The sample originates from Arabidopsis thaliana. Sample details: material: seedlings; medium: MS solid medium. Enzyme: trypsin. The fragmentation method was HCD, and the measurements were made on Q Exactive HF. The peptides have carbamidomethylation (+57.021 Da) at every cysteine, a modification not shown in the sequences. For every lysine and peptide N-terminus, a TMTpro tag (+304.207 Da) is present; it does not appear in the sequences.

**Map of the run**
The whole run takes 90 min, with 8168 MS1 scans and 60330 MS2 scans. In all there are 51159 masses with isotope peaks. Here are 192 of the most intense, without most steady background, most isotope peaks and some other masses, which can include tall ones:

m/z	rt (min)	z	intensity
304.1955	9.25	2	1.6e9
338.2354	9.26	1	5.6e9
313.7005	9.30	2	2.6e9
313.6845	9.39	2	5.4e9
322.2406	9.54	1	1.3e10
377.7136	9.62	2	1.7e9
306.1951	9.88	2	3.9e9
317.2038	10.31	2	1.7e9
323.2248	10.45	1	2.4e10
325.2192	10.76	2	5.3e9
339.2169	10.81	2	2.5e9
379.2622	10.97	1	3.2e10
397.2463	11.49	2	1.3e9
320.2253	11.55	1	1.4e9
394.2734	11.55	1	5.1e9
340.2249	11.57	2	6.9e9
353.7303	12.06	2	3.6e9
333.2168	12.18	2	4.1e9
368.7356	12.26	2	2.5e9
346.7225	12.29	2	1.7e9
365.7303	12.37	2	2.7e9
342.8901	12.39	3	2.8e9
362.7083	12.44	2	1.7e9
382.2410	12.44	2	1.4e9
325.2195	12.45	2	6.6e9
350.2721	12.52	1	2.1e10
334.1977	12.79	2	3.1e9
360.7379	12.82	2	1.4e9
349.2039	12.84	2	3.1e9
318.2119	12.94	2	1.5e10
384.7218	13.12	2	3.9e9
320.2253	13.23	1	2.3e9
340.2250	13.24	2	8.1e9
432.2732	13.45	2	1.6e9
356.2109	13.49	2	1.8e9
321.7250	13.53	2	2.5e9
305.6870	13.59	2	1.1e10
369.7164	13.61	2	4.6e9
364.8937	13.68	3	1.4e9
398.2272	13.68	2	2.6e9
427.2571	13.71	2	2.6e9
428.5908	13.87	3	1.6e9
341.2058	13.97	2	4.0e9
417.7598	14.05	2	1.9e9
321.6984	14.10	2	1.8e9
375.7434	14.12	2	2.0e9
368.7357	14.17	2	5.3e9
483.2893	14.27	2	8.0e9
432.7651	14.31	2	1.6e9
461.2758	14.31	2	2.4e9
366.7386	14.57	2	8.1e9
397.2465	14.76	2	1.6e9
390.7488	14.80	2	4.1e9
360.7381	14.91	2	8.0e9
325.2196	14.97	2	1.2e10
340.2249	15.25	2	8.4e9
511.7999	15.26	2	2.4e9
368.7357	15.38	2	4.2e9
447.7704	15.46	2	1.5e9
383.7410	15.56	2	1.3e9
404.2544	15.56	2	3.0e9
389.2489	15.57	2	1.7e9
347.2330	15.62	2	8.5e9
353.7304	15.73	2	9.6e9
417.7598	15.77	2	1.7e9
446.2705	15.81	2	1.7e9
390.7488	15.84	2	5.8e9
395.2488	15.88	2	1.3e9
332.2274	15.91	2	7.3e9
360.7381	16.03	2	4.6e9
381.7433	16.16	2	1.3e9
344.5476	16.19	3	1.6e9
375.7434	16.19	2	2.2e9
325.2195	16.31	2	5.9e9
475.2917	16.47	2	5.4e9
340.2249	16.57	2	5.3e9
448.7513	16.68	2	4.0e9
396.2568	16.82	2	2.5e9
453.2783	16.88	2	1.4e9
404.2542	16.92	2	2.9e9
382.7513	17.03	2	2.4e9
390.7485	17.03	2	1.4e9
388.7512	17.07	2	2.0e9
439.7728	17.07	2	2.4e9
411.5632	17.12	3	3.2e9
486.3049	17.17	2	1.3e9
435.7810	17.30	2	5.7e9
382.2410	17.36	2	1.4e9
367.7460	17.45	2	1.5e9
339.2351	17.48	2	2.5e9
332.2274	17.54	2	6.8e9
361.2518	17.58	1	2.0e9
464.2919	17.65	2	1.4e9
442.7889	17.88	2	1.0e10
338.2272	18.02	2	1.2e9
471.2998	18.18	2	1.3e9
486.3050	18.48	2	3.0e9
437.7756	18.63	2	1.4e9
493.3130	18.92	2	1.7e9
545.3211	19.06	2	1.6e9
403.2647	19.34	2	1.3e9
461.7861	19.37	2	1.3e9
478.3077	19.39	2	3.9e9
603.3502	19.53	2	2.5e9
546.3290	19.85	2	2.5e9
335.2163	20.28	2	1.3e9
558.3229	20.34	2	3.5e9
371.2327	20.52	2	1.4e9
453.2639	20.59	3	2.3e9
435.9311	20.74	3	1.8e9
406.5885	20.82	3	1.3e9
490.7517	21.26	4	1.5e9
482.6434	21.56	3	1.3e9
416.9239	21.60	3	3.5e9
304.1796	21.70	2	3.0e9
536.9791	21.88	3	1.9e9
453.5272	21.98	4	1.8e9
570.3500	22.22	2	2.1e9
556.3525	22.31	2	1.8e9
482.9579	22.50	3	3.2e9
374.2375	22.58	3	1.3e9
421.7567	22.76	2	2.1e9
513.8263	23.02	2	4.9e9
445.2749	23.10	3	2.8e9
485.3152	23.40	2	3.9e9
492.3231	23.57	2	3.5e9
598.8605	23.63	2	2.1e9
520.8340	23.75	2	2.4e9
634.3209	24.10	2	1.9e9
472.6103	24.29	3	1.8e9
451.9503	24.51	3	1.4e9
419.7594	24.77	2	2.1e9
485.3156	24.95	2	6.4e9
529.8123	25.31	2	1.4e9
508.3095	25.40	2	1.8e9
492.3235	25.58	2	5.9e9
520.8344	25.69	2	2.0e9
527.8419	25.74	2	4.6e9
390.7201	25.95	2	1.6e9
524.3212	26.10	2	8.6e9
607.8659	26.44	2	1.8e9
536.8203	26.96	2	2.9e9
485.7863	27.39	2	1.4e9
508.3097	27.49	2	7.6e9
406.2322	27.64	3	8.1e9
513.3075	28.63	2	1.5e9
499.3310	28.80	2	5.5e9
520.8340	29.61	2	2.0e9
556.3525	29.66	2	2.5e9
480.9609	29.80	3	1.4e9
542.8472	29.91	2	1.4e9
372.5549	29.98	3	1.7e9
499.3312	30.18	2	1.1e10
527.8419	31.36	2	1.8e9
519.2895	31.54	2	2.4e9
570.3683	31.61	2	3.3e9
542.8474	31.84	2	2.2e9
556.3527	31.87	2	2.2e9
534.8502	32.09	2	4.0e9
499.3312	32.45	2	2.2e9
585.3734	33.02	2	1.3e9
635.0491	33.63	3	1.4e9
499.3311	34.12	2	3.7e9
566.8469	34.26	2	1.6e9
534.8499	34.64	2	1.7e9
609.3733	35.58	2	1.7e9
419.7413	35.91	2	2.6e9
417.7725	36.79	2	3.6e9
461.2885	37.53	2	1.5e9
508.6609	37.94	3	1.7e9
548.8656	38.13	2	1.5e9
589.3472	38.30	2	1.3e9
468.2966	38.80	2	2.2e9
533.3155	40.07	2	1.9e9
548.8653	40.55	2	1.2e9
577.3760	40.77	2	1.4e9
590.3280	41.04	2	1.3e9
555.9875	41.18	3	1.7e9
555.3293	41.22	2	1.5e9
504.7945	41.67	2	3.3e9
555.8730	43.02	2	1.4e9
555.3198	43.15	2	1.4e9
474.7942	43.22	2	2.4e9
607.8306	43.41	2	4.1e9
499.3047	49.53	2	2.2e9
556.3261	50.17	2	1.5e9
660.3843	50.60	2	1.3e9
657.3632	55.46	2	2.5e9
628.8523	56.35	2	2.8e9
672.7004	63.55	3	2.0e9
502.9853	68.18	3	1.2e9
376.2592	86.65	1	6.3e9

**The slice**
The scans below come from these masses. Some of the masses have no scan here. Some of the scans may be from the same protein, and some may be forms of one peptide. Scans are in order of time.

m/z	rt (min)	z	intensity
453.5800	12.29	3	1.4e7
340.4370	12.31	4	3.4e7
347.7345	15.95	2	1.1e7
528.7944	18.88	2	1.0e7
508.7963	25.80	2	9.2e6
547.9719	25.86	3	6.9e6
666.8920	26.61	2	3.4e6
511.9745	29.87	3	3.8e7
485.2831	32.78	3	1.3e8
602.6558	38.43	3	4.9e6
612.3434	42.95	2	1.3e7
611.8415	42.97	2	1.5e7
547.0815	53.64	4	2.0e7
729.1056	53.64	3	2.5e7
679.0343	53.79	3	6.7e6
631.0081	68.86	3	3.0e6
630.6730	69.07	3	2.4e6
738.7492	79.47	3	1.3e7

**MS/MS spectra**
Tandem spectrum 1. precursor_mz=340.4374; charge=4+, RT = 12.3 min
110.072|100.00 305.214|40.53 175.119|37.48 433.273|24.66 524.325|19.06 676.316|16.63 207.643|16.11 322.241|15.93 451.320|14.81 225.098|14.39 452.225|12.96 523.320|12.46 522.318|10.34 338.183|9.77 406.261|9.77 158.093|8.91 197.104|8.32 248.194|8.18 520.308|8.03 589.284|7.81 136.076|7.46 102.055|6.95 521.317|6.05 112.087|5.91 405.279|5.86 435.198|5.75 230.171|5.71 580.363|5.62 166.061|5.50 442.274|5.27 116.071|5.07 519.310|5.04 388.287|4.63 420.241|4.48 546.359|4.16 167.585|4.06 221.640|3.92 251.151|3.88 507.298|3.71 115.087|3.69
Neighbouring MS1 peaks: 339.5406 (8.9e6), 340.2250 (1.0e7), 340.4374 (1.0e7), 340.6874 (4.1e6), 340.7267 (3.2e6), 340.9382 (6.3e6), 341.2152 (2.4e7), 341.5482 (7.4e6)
Candidate sequences:
1. QIHSHNYR, 0.99
Ions assigned:
mz,ion
110.072,imm. H
112.087,imm. R-NH3
136.076,imm. Y
158.093,y1-NH3
175.119,y1
197.104,internal HS-CO
225.098,internal HS
251.151,internal IH
305.214,cleaved tag
338.183,y2
405.279,a1
433.273,b1
435.198,y3-NH3
452.225,y3
546.359,b2
589.284,y4
676.316,y5

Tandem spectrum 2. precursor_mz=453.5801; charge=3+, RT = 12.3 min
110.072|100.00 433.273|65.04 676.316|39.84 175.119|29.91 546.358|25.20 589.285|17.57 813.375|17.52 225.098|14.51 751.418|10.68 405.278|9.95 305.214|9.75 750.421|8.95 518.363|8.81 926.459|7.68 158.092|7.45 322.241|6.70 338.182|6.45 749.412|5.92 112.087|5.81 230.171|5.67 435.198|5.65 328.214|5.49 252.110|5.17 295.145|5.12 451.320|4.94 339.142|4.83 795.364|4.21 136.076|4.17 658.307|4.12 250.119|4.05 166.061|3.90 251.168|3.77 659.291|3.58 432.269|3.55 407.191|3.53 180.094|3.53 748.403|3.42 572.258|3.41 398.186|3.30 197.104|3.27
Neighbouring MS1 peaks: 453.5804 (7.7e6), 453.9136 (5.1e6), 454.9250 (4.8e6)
Same neutral mass as scan 1, at another charge and at about the same time. The peaks in common include scan 1's b1, b2, y1, y2, y4 and y5.
Candidate sequences:
1. QIHSHNYR, 0.99
Ions assigned:
mz,ion
110.072,imm. H
112.087,imm. R-NH3
136.076,imm. Y
158.092,y1-NH3
175.119,y1
197.104,internal HS-CO
225.098,internal HS
252.110,internal HN
295.145,y4++
305.214,cleaved tag
338.182,y2
339.142,internal SHN
398.186,y6-H2O++
405.278,a1
407.191,y6++
433.273,b1
435.198,y3-NH3
518.363,a2
546.358,b2
572.258,y4-NH3
589.285,y4
658.307,y5-H2O
659.291,y5-NH3
676.316,y5
795.364,y6-H2O
813.375,y6
926.459,y7

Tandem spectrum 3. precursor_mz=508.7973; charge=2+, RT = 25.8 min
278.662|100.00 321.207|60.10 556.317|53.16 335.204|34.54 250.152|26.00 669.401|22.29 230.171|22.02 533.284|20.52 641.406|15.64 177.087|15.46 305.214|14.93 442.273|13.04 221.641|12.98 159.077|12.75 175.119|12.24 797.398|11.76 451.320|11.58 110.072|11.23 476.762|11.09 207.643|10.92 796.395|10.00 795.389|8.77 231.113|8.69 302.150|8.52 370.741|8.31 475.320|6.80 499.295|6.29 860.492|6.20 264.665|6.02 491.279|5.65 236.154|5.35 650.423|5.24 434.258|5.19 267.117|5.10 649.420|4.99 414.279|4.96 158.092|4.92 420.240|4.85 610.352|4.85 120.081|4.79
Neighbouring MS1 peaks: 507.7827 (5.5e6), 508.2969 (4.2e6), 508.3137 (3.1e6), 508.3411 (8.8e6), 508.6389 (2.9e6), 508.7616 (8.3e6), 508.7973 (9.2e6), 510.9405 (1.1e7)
Candidate sequences:
1. HGGLVASA isolated at M+1, 0.98
Ions assigned:
mz,ion
110.072,imm. H
159.077,y2-H2O
177.087,y2
305.214,cleaved tag
335.204,b4++
414.279,a1
442.273,b1
499.295,b2
556.317,b3
641.406,a4
669.401,b4

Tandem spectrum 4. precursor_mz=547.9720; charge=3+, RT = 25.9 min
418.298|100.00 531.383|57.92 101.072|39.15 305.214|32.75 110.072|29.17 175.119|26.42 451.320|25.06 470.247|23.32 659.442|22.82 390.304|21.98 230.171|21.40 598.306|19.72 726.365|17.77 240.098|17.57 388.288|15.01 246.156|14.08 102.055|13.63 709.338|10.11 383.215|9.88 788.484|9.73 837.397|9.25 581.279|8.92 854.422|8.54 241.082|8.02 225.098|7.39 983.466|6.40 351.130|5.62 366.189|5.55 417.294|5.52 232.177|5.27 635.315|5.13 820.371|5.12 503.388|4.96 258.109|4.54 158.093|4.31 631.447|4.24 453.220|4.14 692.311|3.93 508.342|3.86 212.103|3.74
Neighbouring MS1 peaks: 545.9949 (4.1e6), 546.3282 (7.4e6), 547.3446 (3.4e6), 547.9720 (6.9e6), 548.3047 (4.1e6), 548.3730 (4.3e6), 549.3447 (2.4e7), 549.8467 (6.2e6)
Candidate sequences:
1. LLQEQQQSHAR, 0.99
Ions assigned:
mz,ion
101.072,imm. Q
102.055,imm. E
110.072,imm. H
158.093,y1-NH3
175.119,y1
225.098,internal SH
240.098,internal QE-H2O
246.156,y2
258.109,internal QE
305.214,cleaved tag
366.189,y3-NH3
383.215,y3
390.304,a1
418.298,b1
453.220,y4-NH3
470.247,y4
503.388,a2
531.383,b2
581.279,y5-NH3
598.306,y5
631.447,a3
659.442,b3
709.338,y6-NH3
726.365,y6
788.484,b4
837.397,y7-NH3
854.422,y7
983.466,y8

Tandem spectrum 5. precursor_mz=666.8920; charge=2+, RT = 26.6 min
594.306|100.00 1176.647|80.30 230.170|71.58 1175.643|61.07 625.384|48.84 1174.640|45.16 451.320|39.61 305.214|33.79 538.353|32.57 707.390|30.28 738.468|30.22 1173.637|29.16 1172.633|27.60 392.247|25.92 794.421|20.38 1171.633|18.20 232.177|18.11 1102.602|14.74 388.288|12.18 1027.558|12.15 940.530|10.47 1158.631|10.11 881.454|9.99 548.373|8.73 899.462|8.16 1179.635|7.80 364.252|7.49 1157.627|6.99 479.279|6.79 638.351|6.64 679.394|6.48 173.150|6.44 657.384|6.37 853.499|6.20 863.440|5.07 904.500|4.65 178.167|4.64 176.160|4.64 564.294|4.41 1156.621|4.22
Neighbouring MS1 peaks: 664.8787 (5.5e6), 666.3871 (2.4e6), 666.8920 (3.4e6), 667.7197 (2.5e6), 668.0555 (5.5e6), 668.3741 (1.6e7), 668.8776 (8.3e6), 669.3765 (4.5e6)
Candidate sequences:
1. SSDLSSK isolated at M+1, 0.90
2. SSDISSK isolated at M+1, 0.05
These differ only by I and L, which have the same mass.
Ions assigned (first sequence):
mz,ion
305.214,cleaved tag
364.252,a1
392.247,b1
451.320,y1
479.279,b2
538.353,y2
594.306,b3
625.384,y3
657.384,parent-H2O++
679.394,a4
707.390,b4
738.468,y4
794.421,b5
853.499,y5
863.440,b6-H2O
881.454,b6
940.530,y6

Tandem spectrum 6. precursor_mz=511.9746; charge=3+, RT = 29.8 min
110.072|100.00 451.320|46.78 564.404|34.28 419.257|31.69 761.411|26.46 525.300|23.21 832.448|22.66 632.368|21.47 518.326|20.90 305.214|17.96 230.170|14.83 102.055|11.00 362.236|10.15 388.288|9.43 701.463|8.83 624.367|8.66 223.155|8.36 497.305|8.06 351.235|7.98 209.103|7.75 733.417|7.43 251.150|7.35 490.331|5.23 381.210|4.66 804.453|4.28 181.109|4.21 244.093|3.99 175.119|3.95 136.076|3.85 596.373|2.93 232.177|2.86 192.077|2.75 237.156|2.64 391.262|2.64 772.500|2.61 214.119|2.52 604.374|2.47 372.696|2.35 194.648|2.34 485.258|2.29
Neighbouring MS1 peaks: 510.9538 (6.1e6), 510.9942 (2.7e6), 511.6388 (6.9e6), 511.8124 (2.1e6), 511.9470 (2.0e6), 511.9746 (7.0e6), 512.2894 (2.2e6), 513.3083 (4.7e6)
Candidate sequences:
1. NVNEAHLK isolated at M+1, 0.99
Ions assigned:
mz,ion
102.055,imm. E
110.072,imm. H
181.109,internal AH-CO
209.103,internal AH
214.119,internal VN
223.155,internal HL-CO
244.093,internal NE
251.150,internal HL
305.214,cleaved tag
351.235,y3++
391.262,a1
419.257,b1
451.320,y1
485.258,b6++
490.331,a2
518.326,b2
564.404,y2
604.374,a3
632.368,b3
701.463,y3
733.417,a4
761.411,b4
772.500,y4
804.453,a5
832.448,b5

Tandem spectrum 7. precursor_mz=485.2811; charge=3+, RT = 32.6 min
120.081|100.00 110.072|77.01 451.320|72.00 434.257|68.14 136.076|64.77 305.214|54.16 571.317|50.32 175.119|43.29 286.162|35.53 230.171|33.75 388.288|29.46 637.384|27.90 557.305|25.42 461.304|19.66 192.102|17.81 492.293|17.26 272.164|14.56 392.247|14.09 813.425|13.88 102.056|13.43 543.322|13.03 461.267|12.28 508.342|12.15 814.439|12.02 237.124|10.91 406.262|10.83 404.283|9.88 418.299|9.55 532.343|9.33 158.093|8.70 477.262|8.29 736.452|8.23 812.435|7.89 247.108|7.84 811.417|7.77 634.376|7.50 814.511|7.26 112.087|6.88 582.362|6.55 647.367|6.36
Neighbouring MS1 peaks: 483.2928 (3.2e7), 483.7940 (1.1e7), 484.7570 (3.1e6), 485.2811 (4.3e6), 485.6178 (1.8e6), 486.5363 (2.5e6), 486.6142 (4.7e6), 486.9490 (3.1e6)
Candidate sequences:
1. EHFVGEK, 0.98
Ions assigned:
mz,ion
102.056,imm. E
110.072,imm. H
120.081,imm. F
286.162,b2++
305.214,cleaved tag
406.262,a1
434.257,b1
451.320,y1
543.322,a2
571.317,b2
637.384,y3
736.452,y4

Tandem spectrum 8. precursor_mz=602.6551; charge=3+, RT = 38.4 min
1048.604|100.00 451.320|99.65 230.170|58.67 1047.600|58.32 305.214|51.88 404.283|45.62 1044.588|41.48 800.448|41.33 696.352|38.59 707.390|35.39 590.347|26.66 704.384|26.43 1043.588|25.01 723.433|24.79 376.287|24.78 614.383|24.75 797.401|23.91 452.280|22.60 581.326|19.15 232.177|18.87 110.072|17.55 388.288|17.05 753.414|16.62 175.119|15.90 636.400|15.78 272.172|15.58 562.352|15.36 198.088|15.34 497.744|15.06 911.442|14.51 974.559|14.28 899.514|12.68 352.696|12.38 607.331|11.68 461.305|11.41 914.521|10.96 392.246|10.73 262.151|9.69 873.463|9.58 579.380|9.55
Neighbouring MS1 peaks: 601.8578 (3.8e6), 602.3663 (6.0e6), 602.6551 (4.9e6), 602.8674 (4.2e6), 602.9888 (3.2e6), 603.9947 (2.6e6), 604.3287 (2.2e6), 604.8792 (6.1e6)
Candidate sequences:
1. FEDTNTASGQK, 0.99
Ions assigned:
mz,ion
305.214,cleaved tag
451.320,y1
452.280,b1
562.352,y2-NH3
579.380,y2
581.326,b2
636.400,y3
696.352,b3
723.433,y4
797.401,b4
911.442,b5

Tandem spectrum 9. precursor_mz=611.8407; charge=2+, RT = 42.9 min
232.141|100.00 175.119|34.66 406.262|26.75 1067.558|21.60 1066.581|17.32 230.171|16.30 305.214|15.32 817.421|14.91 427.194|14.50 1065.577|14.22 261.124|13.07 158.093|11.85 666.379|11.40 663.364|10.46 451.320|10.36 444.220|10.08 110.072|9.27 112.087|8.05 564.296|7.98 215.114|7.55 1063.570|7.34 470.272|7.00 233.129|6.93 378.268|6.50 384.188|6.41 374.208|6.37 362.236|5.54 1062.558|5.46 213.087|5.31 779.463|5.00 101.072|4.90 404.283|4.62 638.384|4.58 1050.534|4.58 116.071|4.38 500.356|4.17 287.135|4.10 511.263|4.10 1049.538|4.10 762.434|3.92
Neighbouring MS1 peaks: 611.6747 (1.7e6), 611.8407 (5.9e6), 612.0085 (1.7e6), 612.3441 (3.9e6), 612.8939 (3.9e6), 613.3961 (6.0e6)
Candidate sequences:
1. TPYLPDGR, 0.99
Ions assigned:
mz,ion
112.087,imm. R-NH3
158.093,y1-NH3
175.119,y1
213.087,internal PD
215.114,y2-NH3
232.141,y2
233.129,internal PY-CO
261.124,internal PY
305.214,cleaved tag
374.208,internal PYL
378.268,a1
406.262,b1
427.194,y4-NH3
444.220,y4
638.384,a3
666.379,b3
779.463,b4
817.421,y7

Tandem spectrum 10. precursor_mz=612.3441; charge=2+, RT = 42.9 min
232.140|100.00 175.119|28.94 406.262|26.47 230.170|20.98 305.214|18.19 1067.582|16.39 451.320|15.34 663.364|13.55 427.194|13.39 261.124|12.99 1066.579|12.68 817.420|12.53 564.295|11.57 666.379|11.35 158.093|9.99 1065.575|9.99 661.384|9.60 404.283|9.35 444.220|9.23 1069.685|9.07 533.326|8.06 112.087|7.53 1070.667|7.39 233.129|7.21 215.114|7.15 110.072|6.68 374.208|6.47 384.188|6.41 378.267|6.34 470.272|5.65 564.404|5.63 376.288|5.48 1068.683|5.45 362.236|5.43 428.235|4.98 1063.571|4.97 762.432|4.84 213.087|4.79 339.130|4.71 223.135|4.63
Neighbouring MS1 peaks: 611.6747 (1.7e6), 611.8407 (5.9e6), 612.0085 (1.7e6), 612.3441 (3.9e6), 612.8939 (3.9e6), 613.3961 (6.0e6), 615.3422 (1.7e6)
Candidate sequences:
1. TPYLPDGR isolated at M+1, 0.99
Ions assigned:
mz,ion
112.087,imm. R-NH3
158.093,y1-NH3
175.119,y1
213.087,internal PD
215.114,y2-NH3
232.140,y2
233.129,internal PY-CO
261.124,internal PY
305.214,cleaved tag
374.208,internal PYL
378.267,a1
406.262,b1
427.194,y4-NH3
444.220,y4
666.379,b3
817.420,y7

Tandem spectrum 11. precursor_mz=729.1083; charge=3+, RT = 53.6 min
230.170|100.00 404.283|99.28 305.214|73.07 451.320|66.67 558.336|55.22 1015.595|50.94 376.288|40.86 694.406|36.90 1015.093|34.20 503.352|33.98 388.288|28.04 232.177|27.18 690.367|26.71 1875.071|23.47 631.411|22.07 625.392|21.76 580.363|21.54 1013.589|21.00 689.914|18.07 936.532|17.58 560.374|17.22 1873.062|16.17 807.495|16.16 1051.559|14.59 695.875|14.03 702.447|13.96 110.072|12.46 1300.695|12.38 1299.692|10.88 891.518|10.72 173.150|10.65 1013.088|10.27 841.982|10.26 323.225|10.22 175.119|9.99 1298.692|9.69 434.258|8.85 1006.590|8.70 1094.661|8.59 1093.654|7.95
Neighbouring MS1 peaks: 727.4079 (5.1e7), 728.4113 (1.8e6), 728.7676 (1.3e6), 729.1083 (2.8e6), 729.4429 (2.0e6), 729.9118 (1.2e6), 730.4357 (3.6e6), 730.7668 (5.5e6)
Candidate sequences:
1. VVGAAKDEINEK, 0.99
Ions assigned:
mz,ion
305.214,cleaved tag
376.288,a1
404.283,b1
451.320,y1
503.352,b2
560.374,b3
580.363,y2
625.392,b7++
631.411,b4
689.914,b8++
694.406,y3
702.447,b5
807.495,y4
841.982,y10++
891.518,y11++
936.532,y5
1051.559,y6

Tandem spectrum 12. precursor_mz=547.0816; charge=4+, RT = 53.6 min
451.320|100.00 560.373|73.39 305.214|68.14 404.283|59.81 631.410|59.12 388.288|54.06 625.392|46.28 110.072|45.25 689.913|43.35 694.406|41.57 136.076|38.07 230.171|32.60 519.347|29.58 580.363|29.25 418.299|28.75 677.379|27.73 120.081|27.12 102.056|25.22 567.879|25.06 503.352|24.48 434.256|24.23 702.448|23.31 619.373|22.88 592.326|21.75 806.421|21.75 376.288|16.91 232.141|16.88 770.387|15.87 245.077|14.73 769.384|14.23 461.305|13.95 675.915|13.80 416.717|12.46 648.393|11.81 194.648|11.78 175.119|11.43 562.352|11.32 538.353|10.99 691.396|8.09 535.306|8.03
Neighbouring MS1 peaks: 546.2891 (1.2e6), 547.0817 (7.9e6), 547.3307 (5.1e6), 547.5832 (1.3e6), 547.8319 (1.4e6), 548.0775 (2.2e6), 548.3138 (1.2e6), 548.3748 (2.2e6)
The same neutral mass as scan 11, at another charge and at about the same time. Recurring here: scan 11's b3, b4, b5, b7++, b8++, y1, y2 and y3.
Candidate sequences:
1. VVGAAKDEINEK, 0.99
Ions assigned:
mz,ion
102.056,imm. E
245.077,internal DE
305.214,cleaved tag
376.288,a1
404.283,b1
451.320,y1
503.352,b2
560.373,b3
562.352,y2-H2O
567.879,b6++
580.363,y2
619.373,internal AKD
625.392,b7++
631.410,b4
677.379,y3-NH3
689.913,b8++
694.406,y3
702.448,b5

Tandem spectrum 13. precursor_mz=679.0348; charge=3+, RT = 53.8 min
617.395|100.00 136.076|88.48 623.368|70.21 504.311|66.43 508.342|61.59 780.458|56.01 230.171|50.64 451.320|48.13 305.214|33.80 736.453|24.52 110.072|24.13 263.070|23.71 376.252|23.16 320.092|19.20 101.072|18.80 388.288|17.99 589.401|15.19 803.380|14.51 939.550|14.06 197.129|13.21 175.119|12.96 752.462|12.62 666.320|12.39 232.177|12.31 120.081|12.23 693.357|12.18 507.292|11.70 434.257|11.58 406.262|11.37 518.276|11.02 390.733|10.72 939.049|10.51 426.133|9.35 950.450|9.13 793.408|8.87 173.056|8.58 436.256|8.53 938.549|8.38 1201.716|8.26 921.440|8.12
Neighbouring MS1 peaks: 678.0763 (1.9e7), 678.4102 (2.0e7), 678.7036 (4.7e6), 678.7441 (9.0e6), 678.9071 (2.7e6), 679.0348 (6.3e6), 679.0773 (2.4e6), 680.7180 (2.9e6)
Candidate sequences:
1. AQLYM(ox)DGAQIDGK isolated at M+1, 0.99
Ions assigned:
mz,ion
101.072,imm. Q
136.076,imm. Y
173.056,internal DG
263.070,internal M(ox)D
305.214,cleaved tag
320.092,internal M(ox)DG
376.252,b1
426.133,internal YM(ox)D
451.320,y1
504.311,b2
508.342,y2
589.401,a3
617.395,b3
623.368,y3
736.453,y4
752.462,a4
780.458,b4

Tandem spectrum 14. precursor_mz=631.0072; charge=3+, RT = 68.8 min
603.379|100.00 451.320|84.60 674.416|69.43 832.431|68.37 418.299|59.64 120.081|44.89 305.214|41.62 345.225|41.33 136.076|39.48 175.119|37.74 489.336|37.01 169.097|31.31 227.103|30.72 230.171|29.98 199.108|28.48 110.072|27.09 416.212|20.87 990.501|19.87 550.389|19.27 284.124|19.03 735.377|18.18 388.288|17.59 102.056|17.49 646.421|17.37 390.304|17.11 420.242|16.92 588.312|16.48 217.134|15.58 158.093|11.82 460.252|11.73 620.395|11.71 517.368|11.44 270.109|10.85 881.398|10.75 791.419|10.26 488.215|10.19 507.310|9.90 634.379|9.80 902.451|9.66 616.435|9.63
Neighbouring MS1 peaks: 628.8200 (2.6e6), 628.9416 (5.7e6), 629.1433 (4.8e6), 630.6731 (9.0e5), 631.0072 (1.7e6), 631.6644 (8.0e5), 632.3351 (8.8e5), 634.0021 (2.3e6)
Candidate sequences:
1. LANAPEGTPFQDLGR isolated at M+1, 0.99
Ions assigned:
mz,ion
102.056,imm. E
120.081,imm. F
158.093,y1-NH3
169.097,internal AP
175.119,y1
199.108,internal TP
227.103,internal PE
284.124,internal PEG
305.214,cleaved tag
345.225,y3
390.304,a1
418.299,b1
460.252,y4
488.215,internal PFQD
489.336,b2
588.312,y5
603.379,b3
646.421,a4
674.416,b4
735.377,y6
832.431,y7
990.501,y9

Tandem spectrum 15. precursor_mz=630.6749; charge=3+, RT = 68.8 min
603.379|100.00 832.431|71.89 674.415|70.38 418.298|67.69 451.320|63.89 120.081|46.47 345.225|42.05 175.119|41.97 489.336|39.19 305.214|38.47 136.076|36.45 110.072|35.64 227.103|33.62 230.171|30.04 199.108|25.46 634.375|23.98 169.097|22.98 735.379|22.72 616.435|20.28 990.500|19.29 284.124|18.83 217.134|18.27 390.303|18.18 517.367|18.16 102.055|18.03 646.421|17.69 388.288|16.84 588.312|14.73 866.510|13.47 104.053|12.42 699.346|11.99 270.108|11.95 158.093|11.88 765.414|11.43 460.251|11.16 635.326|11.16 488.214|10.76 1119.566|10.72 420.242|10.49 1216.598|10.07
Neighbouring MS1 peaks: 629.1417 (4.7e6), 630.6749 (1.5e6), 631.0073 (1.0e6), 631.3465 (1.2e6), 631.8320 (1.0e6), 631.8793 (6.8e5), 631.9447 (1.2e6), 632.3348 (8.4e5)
Candidate sequences:
1. LANAPEGTPFQDLGR, 0.99
Ions assigned:
mz,ion
102.055,imm. E
120.081,imm. F
158.093,y1-NH3
169.097,internal AP
175.119,y1
199.108,internal TP
227.103,internal PE
284.124,internal PEG
305.214,cleaved tag
345.225,y3
390.303,a1
418.298,b1
460.251,y4
488.214,internal PFQD
489.336,b2
588.312,y5
603.379,b3
646.421,a4
674.415,b4
735.379,y6
832.431,y7
990.500,y9
1216.598,y11

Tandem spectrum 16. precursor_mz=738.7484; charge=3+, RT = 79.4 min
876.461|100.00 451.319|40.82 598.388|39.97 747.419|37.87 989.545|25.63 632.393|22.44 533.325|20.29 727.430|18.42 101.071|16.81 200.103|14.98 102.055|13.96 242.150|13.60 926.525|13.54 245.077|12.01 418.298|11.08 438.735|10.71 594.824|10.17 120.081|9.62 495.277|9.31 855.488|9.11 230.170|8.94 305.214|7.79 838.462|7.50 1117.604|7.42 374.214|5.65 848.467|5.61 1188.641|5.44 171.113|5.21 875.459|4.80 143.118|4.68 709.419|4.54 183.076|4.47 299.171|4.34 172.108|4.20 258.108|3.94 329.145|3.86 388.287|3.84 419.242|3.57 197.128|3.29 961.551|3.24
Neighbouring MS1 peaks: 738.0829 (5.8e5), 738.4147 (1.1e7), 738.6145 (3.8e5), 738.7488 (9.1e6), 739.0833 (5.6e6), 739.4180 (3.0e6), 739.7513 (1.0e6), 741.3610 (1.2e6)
Candidate sequences:
1. IDVDELQAVAQEFK isolated at M+1, 0.99
Ions assigned:
mz,ion
101.071,imm. Q
102.055,imm. E
120.081,imm. F
143.118,internal AV-CO
171.113,internal AV
172.108,internal QA-CO
200.103,internal QA
242.150,internal LQ
245.077,internal DE
258.108,internal QE
299.171,internal QAV
305.214,cleaved tag
329.145,internal AQE
418.298,b1
419.242,y4-H2O++
451.319,y1
533.325,b2
598.388,y2
632.393,b3
709.419,y3-H2O
727.430,y3
747.419,b4
838.462,y4-NH3
848.467,a5
855.488,y4
876.461,b5
926.525,y5
961.551,a6
989.545,b6
1117.604,b7
1188.641,b8

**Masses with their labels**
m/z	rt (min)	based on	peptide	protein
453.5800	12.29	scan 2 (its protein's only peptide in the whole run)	QIHSHNYR	FMOGS-OX3 (or a close relative) (rests on one peptide)
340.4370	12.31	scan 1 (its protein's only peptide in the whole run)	QIHSHNYR	FMOGS-OX3 (or a close relative) (rests on one peptide)
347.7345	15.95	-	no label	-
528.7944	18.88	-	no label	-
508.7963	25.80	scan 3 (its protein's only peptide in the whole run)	HGGLVASA isolated at M+1	TRX5 (rests on one peptide)
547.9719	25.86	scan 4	LLQEQQQSHAR	GYF domain-containing protein (F4I983)
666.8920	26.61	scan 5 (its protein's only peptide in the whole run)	SSDLSSK isolated at M+1	APL3 (rests on one peptide)
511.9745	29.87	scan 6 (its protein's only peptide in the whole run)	NVNEAHLK isolated at M+1	SR45 (rests on one peptide)
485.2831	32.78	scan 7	EHFVGEK	DHDPS2
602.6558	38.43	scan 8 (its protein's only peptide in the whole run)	FEDTNTASGQK	CYP21-4 (rests on one peptide)
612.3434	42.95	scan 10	TPYLPDGR isolated at M+1	DHDPS2 (or a close relative)
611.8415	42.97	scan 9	TPYLPDGR	DHDPS2 (or a close relative)
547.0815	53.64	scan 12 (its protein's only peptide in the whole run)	VVGAAKDEINEK	TRX5 (rests on one peptide)
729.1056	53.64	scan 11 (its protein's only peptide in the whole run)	VVGAAKDEINEK	TRX5 (rests on one peptide)
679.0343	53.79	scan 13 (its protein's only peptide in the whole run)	AQLYM(ox)DGAQIDGK isolated at M+1	SR45 (rests on one peptide)
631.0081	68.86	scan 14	LANAPEGTPFQDLGR isolated at M+1	GYF domain-containing protein (F4I983)
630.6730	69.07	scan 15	LANAPEGTPFQDLGR	GYF domain-containing protein (F4I983)
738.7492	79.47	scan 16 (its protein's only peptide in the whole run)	IDVDELQAVAQEFK isolated at M+1	TRX5 (rests on one peptide)

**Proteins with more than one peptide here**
- Scans 3, 11, 12 and 16: 3 peptides of Thioredoxin H5 (TRX5, Q39241). These scans cover residues 64-77, 96-107 and 111-118 of its 118 residues.
- Scans 4, 14 and 15: 2 peptides of GYF domain-containing protein (At1g24300, F4I983). These scans cover residues 514-528 and 836-846 of its 1495 residues.
- Scans 6 and 13: 2 peptides of Serine/arginine-rich splicing factor SR45 (SR45, Q9SEE9). These scans cover residues 108-115 and 155-167 of its 414 residues.
- Scans 7, 9 and 10: 2 peptides of 4-hydroxy-tetrahydrodipicolinate synthase 2, chloroplastic (DHDPS2, Q9FVC8). These scans cover residues 74-81 and 343-349 of its 365 residues. 1 of the peptides could also come from a close relative.